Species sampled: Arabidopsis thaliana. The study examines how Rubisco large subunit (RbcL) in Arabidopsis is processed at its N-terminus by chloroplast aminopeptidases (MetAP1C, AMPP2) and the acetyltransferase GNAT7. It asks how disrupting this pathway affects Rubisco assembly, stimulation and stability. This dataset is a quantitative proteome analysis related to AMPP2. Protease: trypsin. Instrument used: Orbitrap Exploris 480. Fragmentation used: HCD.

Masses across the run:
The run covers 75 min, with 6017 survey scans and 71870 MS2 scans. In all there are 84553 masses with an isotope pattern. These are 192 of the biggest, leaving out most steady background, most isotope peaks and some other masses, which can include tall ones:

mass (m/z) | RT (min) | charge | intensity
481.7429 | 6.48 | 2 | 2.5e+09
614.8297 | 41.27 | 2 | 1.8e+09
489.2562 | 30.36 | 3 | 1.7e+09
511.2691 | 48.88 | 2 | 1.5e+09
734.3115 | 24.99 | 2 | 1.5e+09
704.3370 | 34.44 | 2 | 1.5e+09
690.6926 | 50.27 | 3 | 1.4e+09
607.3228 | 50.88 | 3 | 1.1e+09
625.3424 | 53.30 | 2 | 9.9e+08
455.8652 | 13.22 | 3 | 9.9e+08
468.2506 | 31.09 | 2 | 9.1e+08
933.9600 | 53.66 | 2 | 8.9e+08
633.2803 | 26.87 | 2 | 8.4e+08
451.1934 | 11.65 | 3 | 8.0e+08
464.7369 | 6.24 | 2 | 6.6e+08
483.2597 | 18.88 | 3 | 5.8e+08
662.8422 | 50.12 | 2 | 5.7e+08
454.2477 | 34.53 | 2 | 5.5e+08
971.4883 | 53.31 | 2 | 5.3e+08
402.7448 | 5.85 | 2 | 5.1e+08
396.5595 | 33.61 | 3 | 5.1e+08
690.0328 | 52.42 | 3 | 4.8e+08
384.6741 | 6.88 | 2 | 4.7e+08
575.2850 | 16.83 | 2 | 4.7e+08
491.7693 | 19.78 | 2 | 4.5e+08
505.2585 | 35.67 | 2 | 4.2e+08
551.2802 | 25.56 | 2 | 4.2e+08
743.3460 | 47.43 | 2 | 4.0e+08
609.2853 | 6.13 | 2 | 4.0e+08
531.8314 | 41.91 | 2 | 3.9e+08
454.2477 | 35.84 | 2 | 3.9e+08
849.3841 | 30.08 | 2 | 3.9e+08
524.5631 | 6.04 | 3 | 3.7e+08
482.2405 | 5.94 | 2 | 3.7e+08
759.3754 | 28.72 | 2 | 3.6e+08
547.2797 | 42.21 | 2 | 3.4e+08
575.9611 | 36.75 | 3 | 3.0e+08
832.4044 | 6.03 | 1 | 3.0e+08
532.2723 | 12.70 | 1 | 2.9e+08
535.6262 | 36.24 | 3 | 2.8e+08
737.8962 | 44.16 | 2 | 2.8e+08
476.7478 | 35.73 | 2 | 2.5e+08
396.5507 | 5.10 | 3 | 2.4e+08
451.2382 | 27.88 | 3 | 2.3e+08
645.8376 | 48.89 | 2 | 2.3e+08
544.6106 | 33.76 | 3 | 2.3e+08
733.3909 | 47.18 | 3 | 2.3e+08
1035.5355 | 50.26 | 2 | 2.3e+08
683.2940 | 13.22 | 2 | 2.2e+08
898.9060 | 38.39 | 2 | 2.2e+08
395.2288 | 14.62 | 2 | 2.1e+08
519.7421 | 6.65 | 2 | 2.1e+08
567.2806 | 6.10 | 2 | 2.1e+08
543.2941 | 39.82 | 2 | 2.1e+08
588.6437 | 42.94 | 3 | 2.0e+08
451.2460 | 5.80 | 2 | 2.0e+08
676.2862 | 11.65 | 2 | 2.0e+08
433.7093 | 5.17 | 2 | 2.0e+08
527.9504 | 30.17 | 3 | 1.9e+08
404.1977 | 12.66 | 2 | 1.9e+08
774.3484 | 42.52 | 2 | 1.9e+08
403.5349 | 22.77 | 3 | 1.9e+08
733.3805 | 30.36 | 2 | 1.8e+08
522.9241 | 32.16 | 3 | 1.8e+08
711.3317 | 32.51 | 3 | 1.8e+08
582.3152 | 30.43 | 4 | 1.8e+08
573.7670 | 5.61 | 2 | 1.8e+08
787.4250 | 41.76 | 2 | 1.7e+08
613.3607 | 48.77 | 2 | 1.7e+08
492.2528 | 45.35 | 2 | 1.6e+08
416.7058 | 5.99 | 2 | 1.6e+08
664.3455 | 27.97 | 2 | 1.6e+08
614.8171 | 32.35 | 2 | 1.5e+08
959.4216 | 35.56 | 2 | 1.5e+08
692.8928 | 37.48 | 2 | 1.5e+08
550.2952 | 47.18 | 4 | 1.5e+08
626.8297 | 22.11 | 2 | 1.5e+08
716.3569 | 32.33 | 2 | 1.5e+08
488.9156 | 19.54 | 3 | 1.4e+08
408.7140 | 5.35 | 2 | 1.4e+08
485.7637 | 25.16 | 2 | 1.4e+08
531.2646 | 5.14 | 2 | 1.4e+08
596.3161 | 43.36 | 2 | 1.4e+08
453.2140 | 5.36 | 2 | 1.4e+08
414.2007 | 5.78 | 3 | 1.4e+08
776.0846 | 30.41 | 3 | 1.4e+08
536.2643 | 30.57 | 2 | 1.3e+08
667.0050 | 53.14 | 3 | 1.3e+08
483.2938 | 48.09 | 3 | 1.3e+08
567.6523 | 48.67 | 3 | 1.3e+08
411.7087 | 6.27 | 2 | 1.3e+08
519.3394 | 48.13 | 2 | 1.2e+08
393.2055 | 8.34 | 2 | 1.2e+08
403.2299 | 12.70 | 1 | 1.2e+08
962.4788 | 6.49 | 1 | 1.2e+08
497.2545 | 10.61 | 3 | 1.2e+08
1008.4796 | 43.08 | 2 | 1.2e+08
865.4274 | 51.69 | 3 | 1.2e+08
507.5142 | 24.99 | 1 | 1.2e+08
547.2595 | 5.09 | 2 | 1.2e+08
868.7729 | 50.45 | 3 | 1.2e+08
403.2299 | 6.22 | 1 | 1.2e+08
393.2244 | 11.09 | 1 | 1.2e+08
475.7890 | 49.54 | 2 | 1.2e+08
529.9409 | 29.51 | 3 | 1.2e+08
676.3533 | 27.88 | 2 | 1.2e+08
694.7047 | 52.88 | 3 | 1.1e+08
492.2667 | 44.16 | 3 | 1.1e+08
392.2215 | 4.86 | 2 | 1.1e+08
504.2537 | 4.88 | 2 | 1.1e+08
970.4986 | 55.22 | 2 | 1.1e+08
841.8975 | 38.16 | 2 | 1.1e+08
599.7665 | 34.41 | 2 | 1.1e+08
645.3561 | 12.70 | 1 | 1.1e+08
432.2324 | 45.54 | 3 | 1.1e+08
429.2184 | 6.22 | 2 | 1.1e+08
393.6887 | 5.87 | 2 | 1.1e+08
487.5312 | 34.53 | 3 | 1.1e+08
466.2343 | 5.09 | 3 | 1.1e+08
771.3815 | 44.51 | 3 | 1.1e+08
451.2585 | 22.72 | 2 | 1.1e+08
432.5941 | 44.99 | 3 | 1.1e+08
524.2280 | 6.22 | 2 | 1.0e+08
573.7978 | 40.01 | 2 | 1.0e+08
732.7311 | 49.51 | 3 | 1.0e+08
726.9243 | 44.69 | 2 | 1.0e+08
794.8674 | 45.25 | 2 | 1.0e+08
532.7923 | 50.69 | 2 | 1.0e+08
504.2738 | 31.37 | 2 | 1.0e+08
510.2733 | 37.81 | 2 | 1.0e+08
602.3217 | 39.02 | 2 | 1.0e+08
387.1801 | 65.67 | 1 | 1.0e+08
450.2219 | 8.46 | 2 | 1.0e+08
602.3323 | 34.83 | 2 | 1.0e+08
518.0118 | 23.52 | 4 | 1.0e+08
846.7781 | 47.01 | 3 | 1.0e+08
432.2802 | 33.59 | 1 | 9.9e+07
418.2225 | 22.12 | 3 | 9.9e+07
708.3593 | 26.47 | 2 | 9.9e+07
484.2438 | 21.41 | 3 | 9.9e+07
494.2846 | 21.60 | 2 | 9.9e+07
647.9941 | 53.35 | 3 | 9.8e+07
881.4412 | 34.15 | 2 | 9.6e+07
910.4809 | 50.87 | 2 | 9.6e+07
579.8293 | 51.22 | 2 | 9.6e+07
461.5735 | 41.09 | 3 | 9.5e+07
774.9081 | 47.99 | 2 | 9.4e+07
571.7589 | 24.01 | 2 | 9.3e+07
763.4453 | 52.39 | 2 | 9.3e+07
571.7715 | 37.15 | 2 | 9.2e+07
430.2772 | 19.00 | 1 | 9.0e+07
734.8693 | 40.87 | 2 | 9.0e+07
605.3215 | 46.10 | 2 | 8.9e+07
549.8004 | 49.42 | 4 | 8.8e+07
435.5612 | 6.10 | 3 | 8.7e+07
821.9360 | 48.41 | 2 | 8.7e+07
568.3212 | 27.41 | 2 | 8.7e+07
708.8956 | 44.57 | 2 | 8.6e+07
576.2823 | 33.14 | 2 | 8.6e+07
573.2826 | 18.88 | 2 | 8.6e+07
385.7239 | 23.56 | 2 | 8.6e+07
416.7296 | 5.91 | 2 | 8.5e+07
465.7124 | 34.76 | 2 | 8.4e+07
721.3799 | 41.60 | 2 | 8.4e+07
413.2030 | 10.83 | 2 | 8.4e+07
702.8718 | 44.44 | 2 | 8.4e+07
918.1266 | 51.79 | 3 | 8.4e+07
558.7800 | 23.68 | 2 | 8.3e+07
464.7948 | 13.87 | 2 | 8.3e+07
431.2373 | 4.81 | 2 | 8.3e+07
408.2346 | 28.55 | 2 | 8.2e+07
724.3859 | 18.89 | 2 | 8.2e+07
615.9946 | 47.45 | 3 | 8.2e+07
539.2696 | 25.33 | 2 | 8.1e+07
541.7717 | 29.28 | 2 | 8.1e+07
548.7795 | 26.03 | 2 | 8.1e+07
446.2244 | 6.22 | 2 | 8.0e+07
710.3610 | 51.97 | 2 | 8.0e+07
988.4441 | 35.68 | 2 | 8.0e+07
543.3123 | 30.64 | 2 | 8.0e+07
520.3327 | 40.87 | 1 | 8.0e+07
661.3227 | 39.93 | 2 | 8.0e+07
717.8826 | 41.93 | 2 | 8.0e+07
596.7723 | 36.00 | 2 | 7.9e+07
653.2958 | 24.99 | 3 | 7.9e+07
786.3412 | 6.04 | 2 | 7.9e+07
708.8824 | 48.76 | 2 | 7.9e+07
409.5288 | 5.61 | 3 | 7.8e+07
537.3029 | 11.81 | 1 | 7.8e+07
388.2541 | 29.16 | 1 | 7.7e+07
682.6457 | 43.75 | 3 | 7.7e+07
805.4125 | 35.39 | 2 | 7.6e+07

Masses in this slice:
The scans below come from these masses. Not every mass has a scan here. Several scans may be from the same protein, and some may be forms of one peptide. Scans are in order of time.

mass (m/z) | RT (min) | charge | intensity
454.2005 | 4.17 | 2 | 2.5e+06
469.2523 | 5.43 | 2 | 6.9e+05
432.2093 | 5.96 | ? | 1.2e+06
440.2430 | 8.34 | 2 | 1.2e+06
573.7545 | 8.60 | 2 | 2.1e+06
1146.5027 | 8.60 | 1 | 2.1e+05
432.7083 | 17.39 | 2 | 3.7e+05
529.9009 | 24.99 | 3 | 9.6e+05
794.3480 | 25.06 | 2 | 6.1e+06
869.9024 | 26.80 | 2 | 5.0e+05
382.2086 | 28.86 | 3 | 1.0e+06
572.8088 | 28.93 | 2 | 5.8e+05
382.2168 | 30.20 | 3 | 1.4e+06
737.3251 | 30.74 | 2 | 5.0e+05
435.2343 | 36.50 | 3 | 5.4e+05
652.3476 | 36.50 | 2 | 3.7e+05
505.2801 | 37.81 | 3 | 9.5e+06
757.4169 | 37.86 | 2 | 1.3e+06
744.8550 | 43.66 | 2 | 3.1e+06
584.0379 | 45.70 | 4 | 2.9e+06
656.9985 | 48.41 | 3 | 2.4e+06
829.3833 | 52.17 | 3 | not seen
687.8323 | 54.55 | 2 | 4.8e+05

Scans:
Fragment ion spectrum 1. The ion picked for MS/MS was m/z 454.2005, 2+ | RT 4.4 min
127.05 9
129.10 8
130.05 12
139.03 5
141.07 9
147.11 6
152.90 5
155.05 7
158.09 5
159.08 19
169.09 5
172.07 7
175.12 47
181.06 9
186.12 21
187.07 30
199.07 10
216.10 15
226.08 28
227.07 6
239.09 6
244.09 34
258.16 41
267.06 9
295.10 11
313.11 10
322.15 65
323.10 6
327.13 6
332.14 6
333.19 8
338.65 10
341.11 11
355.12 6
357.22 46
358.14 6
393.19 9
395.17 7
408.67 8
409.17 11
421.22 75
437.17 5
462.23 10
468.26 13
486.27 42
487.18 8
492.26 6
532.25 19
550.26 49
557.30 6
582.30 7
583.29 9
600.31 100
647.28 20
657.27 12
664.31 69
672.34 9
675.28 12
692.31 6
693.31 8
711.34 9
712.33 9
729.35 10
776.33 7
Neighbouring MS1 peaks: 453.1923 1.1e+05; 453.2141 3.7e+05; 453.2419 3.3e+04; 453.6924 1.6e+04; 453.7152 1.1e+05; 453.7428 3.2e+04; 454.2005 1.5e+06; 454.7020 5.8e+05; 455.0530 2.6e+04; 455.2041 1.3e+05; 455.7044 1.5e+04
Match: GGENEVM(+15.99)R
Assignment confidence: 99%
Lower-ranked matches: none in contention
From: RNA-binding protein CP33, chloroplastic (CP33, Q39061)
Assigned peaks: 158.09: y1-NH3 | 159.08: GE-CO internal | 175.12: y1 | 187.07: GE internal | 216.10: a3 | 226.08: b3-H2O | 244.09: b3 | 258.16: y2-CH4SO | 322.15: y2 | 341.11: b4-NH3 | 357.22: y3-CH4SO | 358.14: b4 | 421.22: y3 | 486.27: y4-CH4SO | 487.18: b5 | 532.25: y4-H2O | 550.26: y4 | 600.31: y5-CH4SO | 647.28: y5-NH3 | 664.31: y5 | 729.35: y6-CH4SO | 776.33: y6-NH3

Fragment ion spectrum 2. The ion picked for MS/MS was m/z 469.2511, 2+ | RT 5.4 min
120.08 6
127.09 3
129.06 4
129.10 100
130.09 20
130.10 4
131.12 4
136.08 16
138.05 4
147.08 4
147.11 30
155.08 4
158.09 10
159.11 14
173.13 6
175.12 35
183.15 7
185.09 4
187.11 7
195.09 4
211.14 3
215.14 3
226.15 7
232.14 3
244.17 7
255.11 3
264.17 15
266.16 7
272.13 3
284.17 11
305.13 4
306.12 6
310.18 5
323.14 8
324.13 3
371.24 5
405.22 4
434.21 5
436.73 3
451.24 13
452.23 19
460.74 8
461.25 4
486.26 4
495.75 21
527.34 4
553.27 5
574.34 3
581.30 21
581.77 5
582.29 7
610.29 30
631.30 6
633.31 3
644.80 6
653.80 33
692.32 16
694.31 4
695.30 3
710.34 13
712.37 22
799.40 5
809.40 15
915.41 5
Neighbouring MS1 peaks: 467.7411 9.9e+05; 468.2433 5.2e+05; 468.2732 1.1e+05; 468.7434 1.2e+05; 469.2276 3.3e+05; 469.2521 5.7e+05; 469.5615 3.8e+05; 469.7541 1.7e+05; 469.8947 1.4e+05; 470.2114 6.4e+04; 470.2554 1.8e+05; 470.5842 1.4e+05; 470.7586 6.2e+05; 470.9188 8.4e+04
Match: KVEPSSYK
Assignment confidence: 95%
Lower-ranked matches: none in contention
From: RNI-like superfamily protein (MFC19.17, Q9FHI6)
Assigned peaks: 129.10: y1-H2O | 130.09: y1-NH3 | 136.08: immonium Y | 147.11: y1 | 211.14: b2-NH3 | 272.13: PSS internal | 310.18: y2 | 460.74: precursor-NH3(2+) | 581.30: y5 | 692.32: y6-H2O | 710.34: y6 | 809.40: y7

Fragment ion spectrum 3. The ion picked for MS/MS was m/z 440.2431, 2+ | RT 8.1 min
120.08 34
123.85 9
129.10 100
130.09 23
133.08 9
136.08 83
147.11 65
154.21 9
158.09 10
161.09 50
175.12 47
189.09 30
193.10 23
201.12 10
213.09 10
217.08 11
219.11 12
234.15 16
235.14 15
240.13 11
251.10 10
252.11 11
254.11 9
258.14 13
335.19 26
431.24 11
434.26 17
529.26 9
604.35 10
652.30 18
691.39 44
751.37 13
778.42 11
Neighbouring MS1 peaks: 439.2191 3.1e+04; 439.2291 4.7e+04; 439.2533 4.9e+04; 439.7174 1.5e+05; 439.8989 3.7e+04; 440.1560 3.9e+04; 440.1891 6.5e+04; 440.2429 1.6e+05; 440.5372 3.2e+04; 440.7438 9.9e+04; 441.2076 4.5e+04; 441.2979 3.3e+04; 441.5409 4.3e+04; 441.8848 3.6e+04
Match: TSSGLVTSK
Assignment confidence: 99%
Lower-ranked matches: none in contention
From: Nucleic acid-binding, OB-fold-like protein (F24G16.250, Q9M1X8)
Assigned peaks: 129.10: y1-H2O | 130.09: y1-NH3 | 147.11: y1 | 161.09: a2 | 189.09: b2 | 234.15: y2 | 240.13: SGL-H2O internal | 258.14: SGL internal | 335.19: y3 | 431.24: precursor-H2O(2+) | 434.26: y4 | 691.39: y7 | 778.42: y8

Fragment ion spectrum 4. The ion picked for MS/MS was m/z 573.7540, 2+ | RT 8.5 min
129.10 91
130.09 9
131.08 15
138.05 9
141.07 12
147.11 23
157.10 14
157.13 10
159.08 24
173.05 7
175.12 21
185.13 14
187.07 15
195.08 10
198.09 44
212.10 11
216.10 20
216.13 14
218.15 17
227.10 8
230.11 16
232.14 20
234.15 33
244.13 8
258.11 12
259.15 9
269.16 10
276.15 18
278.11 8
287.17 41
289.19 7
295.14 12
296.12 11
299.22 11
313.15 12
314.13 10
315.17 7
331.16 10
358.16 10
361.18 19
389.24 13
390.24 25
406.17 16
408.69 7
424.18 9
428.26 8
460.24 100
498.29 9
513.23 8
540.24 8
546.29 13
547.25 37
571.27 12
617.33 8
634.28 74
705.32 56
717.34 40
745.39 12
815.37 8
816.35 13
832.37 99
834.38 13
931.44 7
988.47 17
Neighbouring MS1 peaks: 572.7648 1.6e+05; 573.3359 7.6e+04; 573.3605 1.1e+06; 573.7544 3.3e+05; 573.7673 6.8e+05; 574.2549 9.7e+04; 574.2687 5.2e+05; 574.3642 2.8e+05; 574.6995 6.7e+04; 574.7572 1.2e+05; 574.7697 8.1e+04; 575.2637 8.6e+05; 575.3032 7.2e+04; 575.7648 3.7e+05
Match: (-17.03)-QTTQASGEEGR
Assignment confidence: 99%
Lower-ranked matches: none in contention
From: RNA-binding protein CP33, chloroplastic (CP33, Q39061)
Assigned peaks: 175.12: y1 | 195.08: b2-H2O | 198.09: ASG-H2O internal | 216.10: ASG internal | 232.14: y2 | 296.12: b3-H2O | 313.15: TTQ-H2O internal | 314.13: b3 | 331.16: TTQ internal | 361.18: y3 | 424.18: b4-H2O | 513.23: b5 | 547.25: y5 | 634.28: y6 | 705.32: y7 | 815.37: y8-H2O | 816.35: y8-NH3

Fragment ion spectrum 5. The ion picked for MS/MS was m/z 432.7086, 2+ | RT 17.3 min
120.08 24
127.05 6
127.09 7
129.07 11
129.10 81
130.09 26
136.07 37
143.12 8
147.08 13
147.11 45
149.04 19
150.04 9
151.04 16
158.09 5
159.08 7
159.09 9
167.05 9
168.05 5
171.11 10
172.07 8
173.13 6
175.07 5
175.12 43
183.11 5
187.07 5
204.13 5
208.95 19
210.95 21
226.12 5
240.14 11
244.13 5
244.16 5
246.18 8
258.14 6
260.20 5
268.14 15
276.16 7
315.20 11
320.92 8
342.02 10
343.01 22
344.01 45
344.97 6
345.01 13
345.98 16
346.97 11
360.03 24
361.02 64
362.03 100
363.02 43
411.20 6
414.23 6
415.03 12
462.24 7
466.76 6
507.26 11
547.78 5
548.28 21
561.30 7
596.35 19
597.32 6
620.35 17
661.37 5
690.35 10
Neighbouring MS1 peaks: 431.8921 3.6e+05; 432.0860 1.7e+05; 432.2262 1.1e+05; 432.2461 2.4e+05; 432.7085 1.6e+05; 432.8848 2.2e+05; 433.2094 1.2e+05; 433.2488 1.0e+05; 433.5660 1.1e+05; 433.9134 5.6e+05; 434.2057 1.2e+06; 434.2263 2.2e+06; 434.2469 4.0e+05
Match: SSEVWEK
Assignment confidence: 90%
Lower-ranked matches: none in contention
From: Carotene epsilon-monooxygenase, chloroplastic (CYP97C1, Q6TBX7)
Assigned peaks: 129.10: y1-H2O | 130.09: y1-NH3 | 147.08: a2 | 147.11: y1 | 159.09: immonium W | 175.07: b2 | 258.14: y2-H2O | 276.16: y2 | 462.24: y3 | 561.30: y4 | 690.35: y5

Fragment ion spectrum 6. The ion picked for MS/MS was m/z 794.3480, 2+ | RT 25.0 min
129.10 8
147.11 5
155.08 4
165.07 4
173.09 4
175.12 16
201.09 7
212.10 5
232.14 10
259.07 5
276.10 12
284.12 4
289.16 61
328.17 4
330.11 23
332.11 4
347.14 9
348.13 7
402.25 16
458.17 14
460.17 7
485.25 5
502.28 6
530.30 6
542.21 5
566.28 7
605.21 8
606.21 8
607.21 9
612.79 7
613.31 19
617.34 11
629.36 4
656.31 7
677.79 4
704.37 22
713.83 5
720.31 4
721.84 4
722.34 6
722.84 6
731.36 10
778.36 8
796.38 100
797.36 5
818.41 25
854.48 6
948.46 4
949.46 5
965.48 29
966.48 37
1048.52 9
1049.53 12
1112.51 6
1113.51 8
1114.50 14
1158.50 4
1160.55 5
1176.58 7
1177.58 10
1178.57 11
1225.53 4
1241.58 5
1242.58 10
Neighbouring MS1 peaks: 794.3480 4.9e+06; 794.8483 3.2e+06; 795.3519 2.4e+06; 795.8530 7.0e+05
Match: EAM(+15.99)QM(+15.99)FNSSQIGGR
Assignment confidence: 99%
Lower-ranked matches: none in contention
From: RNA-binding protein CP33, chloroplastic (CP33, Q39061)
Assigned peaks: 173.09: a2 | 175.12: y1 | 201.09: b2 | 232.14: y2 | 284.12: b3-CH4SO | 289.16: y3 | 330.11: b3-H2O | 347.14: AM(+15.99)Q internal | 402.25: y4 | 458.17: b4-H2O | 530.30: y5 | 605.21: b5-H2O | 617.34: y6 | 704.37: y7 | 818.41: y8 | 948.46: y9-NH3 | 965.48: y9 | 1048.52: y10-CH4SO | 1112.51: y10 | 1176.58: y11-CH4SO

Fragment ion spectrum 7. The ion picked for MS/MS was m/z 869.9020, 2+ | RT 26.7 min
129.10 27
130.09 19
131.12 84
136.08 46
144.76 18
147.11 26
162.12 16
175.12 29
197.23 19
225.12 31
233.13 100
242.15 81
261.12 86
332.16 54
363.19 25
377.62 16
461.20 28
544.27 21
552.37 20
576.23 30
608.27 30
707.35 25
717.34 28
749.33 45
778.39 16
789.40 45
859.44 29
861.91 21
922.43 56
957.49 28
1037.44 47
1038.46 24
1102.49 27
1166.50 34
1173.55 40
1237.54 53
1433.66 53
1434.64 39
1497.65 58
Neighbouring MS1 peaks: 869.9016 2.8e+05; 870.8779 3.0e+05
Match: LQPYAEDGSAVNM(+15.99)EAK
Assignment confidence: 99%
Lower-ranked matches: none in contention
From: Carotene epsilon-monooxygenase, chloroplastic (CYP97C1, Q6TBX7)
Assigned peaks: 129.10: y1-H2O | 130.09: y1-NH3 | 136.08: immonium Y | 147.11: y1 | 225.12: b2-NH3 | 242.15: b2 | 332.16: PYA internal | 461.20: PYAE internal | 544.27: y5-CH4SO | 576.23: PYAED internal | 608.27: y5 | 749.33: y14(2+) | 922.43: y9 | 1037.44: y10 | 1166.50: y11 | 1237.54: y12 | 1433.66: y14-CH4SO | 1497.65: y14

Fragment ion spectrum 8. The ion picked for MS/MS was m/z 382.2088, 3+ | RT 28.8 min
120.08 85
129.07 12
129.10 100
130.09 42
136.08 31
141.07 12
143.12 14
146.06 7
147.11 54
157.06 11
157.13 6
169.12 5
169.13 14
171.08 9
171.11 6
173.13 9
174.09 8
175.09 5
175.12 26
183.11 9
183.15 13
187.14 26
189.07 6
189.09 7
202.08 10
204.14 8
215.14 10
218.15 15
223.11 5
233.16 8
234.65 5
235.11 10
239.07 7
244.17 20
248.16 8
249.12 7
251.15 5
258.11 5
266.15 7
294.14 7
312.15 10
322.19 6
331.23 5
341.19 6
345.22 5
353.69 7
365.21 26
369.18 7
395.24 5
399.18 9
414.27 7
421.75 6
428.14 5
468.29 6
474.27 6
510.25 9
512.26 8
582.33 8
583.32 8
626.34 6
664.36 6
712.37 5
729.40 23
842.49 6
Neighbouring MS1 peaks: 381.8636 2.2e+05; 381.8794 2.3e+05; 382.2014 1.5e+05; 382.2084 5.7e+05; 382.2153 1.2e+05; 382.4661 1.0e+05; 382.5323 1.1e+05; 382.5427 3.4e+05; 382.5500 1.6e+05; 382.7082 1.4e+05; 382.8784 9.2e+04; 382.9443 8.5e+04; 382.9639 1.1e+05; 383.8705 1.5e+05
Match: NSTLFNHLAK
Assignment confidence: 99%
Lower-ranked matches: none in contention
From: Beta carbonic anhydrase 4 (BCA4, Q94CE4)
Assigned peaks: 120.08: immonium F | 129.10: y1-H2O | 130.09: y1-NH3 | 147.11: y1 | 174.09: a2 | 202.08: b2 | 218.15: y2 | 234.65: y4(2+) | 322.19: HLA internal | 331.23: y3 | 365.21: y6(2+) | 399.18: b7-NH3(2+) | 421.75: y7(2+) | 468.29: y4 | 512.26: LFNH internal | 582.33: y5 | 712.37: y6-NH3 | 729.40: y6 | 842.49: y7

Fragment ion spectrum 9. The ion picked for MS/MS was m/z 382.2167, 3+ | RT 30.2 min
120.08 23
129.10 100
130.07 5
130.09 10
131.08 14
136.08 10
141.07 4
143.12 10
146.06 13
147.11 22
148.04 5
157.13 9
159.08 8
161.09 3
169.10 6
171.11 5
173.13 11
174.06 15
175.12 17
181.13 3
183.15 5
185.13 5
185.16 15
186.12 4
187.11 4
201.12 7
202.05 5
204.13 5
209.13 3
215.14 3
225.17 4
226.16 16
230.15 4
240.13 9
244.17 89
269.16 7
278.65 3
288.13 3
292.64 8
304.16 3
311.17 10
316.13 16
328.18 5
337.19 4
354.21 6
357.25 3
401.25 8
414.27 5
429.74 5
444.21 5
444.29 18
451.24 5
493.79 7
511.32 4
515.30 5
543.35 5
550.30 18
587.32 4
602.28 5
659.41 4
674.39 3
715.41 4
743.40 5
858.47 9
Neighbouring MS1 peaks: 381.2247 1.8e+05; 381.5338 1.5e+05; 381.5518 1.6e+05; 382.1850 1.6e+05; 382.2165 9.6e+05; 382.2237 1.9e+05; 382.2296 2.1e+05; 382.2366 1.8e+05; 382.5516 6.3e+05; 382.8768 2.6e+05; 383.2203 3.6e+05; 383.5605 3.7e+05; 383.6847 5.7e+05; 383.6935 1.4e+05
Match: GTKPW(+31.99)VSLPK
Assignment confidence: 90%
Lower-ranked matches: none in contention
From: Small ribosomal subunit protein eS4z (RPS4A, Q93VH9) (or a close relative)
Assigned peaks: 129.10: y1-H2O | 130.09: y1-NH3 | 131.08: a2 | 141.07: b2-H2O | 147.11: y1 | 159.08: b2 | 226.16: y2-H2O | 244.17: y2 | 269.16: b3-H2O | 292.64: b5-H2O(2+) | 357.25: y3 | 429.74: y7(2+) | 444.29: y4 | 451.24: b8(2+) | 493.79: y8(2+) | 543.35: y5 | 602.28: b5 | 743.40: y6-H2O | 858.47: y7

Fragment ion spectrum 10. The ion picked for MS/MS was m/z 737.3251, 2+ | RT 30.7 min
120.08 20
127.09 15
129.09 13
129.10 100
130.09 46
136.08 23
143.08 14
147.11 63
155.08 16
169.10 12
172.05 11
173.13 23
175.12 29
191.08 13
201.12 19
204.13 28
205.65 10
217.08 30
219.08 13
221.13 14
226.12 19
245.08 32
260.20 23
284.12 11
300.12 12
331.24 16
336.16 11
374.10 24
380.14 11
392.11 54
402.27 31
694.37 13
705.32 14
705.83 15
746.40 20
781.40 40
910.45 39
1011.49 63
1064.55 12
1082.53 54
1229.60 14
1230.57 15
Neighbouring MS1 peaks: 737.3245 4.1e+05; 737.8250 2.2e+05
Match: DEM(+15.99)ATESYEAAIK
Assignment confidence: 99%
Lower-ranked matches: none in contention
From: Beta carbonic anhydrase 4 (BCA4, Q94CE4)
Assigned peaks: 129.10: y1-H2O | 130.09: y1-NH3 | 136.08: immonium Y | 143.08: AA internal | 147.11: y1 | 191.08: M(+15.99)A-CO internal | 217.08: a2 | 219.08: M(+15.99)A internal | 245.08: b2 | 260.20: y2 | 331.24: y3 | 374.10: b3-H2O | 380.14: ESY internal | 392.11: b3 | 402.27: y4 | 694.37: y6 | 705.32: precursor-CH4SO(2+) | 705.83: precursor-CH4SO(2+) 13C | 781.40: y7 | 910.45: y8 | 1011.49: y9 | 1082.53: y10

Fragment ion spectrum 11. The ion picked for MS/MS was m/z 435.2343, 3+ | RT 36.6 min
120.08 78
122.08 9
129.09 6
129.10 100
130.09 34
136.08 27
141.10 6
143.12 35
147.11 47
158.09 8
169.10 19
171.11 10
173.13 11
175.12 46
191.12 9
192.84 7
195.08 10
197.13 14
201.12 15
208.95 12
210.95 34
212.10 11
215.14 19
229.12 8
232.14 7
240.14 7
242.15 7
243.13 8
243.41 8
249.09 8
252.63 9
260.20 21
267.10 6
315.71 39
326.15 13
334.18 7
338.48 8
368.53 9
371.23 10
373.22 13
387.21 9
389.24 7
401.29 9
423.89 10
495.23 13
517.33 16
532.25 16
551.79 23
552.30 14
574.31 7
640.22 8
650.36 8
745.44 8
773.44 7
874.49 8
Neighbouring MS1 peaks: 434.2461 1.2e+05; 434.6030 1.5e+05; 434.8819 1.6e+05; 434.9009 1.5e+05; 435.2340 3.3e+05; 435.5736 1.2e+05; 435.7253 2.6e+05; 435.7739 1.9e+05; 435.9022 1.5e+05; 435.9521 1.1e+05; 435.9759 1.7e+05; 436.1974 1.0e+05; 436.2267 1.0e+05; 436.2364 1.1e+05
Match: NPAFEDIKELK
Assignment confidence: 99%
Lower-ranked matches: none in contention
From: Carotene epsilon-monooxygenase, chloroplastic (CYP97C1, Q6TBX7)
Assigned peaks: 120.08: immonium F | 129.10: y1-H2O | 130.09: y1-NH3 | 147.11: y1 | 195.08: b2-NH3 | 212.10: b2 | 260.20: y2 | 315.71: y5(2+) | 371.23: y3-H2O | 389.24: y3 | 517.33: y4 | 874.49: y7

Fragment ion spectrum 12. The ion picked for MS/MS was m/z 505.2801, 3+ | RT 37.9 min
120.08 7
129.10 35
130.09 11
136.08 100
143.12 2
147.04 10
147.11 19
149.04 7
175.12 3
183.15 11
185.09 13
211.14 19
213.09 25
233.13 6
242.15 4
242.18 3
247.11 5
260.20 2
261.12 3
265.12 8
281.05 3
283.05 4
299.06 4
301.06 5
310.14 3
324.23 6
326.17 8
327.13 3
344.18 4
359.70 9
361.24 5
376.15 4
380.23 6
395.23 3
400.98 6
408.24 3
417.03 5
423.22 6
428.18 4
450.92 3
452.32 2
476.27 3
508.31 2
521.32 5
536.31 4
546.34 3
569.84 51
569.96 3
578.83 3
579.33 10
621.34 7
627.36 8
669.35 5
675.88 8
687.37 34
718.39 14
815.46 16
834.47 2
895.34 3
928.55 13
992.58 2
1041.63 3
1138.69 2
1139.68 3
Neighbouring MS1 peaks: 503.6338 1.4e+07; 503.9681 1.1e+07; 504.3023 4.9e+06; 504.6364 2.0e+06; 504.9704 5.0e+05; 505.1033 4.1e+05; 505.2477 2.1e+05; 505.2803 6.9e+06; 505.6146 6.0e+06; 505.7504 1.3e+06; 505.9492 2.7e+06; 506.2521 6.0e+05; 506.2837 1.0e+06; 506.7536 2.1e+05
Match: YPDPLIKPNDTIK
Assignment confidence: 99%
Lower-ranked matches: none in contention
From: Small ribosomal subunit protein eS4z (RPS4A, Q93VH9) (or a close relative)
Assigned peaks: 129.10: y1-H2O | 130.09: y1-NH3 | 136.08: immonium Y | 147.11: y1 | 183.15: PL-CO internal | 185.09: PD-CO internal | 211.14: PL internal | 213.09: PD internal | 233.13: a2 | 242.18: y2-H2O | 260.20: y2 | 261.12: b2 | 310.14: PDP internal | 324.23: PLI internal | 326.17: DPL internal | 327.13: PND internal | 344.18: y6(2+) | 361.24: y3 | 376.15: b3 | 380.23: y10(3+) | 408.24: y7(2+) | 423.22: PDPL internal | 428.18: PNDT internal | 450.92: y12(3+) | 452.32: PLIK internal | 476.27: y4 | 521.32: y9(2+) | 536.31: PDPLI internal | 569.84: y10(2+) | 627.36: y11(2+) | 669.35: y6-H2O | 675.88: y12(2+) | 687.37: y6 | 815.46: y7 | 928.55: y8 | 1041.63: y9

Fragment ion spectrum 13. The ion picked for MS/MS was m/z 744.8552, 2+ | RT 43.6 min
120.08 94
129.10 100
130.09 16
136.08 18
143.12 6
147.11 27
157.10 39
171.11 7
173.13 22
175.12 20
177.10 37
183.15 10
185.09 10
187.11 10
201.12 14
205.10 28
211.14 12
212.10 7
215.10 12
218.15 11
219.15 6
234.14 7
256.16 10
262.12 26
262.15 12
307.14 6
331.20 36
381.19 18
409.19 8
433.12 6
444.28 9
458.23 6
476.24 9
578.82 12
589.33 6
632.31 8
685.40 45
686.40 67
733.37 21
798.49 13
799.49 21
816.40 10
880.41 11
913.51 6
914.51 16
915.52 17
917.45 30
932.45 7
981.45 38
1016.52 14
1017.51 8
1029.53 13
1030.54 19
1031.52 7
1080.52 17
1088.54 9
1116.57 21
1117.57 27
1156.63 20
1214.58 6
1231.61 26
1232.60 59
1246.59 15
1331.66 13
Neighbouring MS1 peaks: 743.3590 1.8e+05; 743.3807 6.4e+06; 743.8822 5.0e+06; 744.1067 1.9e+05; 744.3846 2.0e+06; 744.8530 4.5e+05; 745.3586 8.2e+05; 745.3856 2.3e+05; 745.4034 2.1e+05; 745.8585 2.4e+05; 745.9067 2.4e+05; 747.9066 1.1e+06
Match: GFGFVTM(+15.99)GSIEEAK
Assignment confidence: 99%
Lower-ranked matches: none in contention
From: RNA-binding protein CP33, chloroplastic (CP33, Q39061)
Assigned peaks: 120.08: immonium F | 129.10: y1-H2O | 130.09: y1-NH3 | 147.11: y1 | 177.10: a2 | 201.12: y2-NH3 | 205.10: b2 | 218.15: y2 | 262.12: b3 | 381.19: a4 | 409.19: b4 | 458.23: y4-H2O | 476.24: y4 | 589.33: y5 | 733.37: y7 | 816.40: y8-CH4SO | 880.41: y8 | 917.45: y9-CH4SO | 981.45: y9 | 1016.52: y10-CH4SO | 1080.52: y10

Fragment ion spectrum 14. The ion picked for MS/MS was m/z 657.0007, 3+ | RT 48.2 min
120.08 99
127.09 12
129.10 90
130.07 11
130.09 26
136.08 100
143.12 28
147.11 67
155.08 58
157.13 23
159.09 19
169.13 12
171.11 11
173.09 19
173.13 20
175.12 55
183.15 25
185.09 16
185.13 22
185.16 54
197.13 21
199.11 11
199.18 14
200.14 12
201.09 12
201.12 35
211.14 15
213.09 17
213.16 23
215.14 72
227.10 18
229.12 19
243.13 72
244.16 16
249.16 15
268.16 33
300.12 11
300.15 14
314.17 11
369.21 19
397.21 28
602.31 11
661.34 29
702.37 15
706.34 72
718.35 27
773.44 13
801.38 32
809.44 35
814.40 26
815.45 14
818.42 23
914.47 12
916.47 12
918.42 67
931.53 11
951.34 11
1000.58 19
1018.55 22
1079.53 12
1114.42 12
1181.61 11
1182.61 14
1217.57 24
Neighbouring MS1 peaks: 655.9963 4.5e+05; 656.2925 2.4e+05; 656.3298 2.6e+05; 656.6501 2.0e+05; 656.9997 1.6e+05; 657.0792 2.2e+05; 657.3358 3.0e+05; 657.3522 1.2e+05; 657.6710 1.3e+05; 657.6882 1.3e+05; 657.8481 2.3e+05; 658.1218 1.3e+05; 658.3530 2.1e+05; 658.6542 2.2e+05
Match: IEVPDSFYSLSADEIKR
Assignment confidence: 90%
Lower-ranked matches: none in contention
From: Plant UBX domain-containing protein 2 (PUX2, Q9ZU93)
Assigned peaks: 120.08: immonium F | 136.08: immonium Y | 175.12: y1 | 200.14: y3-NH3(2+) | 215.14: a2 | 243.13: b2 | 300.12: PDS internal | 814.40: y14(2+) | 818.42: y7 | 931.53: y8 | 1018.55: y9 | 1181.61: y10 | 1182.61: y10 13C

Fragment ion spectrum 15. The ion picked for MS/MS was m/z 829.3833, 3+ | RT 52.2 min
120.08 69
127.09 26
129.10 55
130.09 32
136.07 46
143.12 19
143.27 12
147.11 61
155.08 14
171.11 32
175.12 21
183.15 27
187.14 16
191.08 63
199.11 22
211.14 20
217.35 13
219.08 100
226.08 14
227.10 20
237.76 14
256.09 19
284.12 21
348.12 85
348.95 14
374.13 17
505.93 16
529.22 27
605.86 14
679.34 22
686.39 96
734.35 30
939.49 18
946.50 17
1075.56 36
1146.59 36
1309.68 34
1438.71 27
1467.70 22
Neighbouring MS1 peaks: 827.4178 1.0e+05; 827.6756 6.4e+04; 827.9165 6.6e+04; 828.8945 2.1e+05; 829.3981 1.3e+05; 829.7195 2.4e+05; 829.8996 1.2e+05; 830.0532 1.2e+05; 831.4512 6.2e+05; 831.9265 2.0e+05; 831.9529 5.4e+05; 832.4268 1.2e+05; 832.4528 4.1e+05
Match: GLM(+15.99)SIEDDAAPTQSDFIENW(+3.99)VK
Assignment confidence: 35%
Lower-ranked matches: none in contention
From: Beta carbonic anhydrase 4 (BCA4, Q94CE4), if the peptide is right
Assigned peaks: 120.08: immonium F | 129.10: y1-H2O | 130.09: y1-NH3 | 143.12: a2 | 147.11: y1 | 171.11: b2 | 529.22: PTQSD internal | 679.34: y5 | 734.35: y12(2+) | 939.49: y7 | 1467.70: y12

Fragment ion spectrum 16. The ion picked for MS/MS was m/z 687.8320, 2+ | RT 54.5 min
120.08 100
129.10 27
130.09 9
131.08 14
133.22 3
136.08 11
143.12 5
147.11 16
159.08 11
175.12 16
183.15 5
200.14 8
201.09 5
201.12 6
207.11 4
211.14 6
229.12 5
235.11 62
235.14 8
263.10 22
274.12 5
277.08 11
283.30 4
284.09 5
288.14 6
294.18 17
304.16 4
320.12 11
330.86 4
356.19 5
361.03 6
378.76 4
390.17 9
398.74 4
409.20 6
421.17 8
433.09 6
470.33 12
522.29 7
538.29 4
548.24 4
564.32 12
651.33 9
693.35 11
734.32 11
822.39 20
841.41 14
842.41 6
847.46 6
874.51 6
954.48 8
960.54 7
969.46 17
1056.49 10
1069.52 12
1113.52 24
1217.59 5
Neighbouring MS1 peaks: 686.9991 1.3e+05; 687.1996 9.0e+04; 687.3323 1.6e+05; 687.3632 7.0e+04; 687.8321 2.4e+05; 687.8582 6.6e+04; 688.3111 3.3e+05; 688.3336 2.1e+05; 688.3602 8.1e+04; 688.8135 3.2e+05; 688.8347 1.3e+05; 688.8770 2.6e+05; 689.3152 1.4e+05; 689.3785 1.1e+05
Match: GTFDLW(+3.99)ELDFK
Assignment confidence: 90%
Lower-ranked matches: none in contention
From: Beta carbonic anhydrase 4 (BCA4, Q94CE4) (or a close relative)
Assigned peaks: 120.08: immonium F | 129.10: y1-H2O | 130.09: y1-NH3 | 131.08: a2 | 147.11: y1 | 159.08: b2 | 288.14: b3-H2O | 294.18: y2 | 409.20: y3 | 421.17: b4 | 522.29: y4 | 651.33: y5 | 841.41: y6 | 954.48: y7 | 1069.52: y8

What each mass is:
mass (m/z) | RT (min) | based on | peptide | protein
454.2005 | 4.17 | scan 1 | GGENEVM(+15.99)R | CP33
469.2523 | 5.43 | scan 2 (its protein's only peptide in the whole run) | KVEPSSYK | MFC19.17 (rests on one peptide)
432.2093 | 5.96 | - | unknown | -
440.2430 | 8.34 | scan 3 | TSSGLVTSK | F24G16.250
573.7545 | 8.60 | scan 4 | (-17.03)-QTTQASGEEGR | CP33
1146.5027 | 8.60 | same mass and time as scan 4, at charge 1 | (-17.03)-QTTQASGEEGR | CP33
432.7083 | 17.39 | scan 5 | SSEVWEK | CYP97C1
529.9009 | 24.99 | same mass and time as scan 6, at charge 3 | EAM(+15.99)QM(+15.99)FNSSQIGGR | CP33
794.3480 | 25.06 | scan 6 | EAM(+15.99)QM(+15.99)FNSSQIGGR | CP33
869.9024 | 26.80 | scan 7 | LQPYAEDGSAVNM(+15.99)EAK | CYP97C1
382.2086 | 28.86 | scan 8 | NSTLFNHLAK | BCA4
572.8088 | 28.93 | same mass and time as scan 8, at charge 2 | NSTLFNHLAK | BCA4
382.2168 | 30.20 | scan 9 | GTKPW(+31.99)VSLPK | RPS4A (or a close relative)
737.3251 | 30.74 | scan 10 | DEM(+15.99)ATESYEAAIK | BCA4
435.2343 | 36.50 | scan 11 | NPAFEDIKELK | CYP97C1
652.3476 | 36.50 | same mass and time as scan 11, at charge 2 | NPAFEDIKELK | CYP97C1
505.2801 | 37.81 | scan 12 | YPDPLIKPNDTIK | RPS4A (or a close relative)
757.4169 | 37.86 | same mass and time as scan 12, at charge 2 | YPDPLIKPNDTIK | RPS4A (or a close relative)
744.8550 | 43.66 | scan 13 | GFGFVTM(+15.99)GSIEEAK | CP33
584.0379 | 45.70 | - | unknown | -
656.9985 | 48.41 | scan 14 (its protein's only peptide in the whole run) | IEVPDSFYSLSADEIKR | PUX2 (rests on one peptide)
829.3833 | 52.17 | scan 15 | GLM(+15.99)SIEDDAAPTQSDFIENW(+3.99)VK (only a guess) | BCA4, if the peptide is right
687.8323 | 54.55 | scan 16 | GTFDLW(+3.99)ELDFK | BCA4 (or a close relative)

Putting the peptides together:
- Scans 1, 4, 6 and 13: 4 peptides of RNA-binding protein CP33, chloroplastic (CP33, Q39061). These scans cover residues 107-117, 158-185 and 197-204 of its 329 residues.
- Scans 5, 7 and 11: 3 peptides of Carotene epsilon-monooxygenase, chloroplastic (CYP97C1, Q6TBX7). These scans cover residues 200-215, 385-395 and 446-452 of its 539 residues.
- Scans 8, 10 and 16: 3 peptides of Beta carbonic anhydrase 4 (BCA4, Q94CE4). These scans cover residues 21-33, 89-98 and 262-272 of its 280 residues. 1 of the peptides could also come from a close relative. Scan 15 may belong here too.
- Scans 9 and 12: 2 peptides of Small ribosomal subunit protein eS4z (RPS4A, Q93VH9). These scans cover residues 149-161 and 231-240 of its 261 residues. Each could also come from a close relative.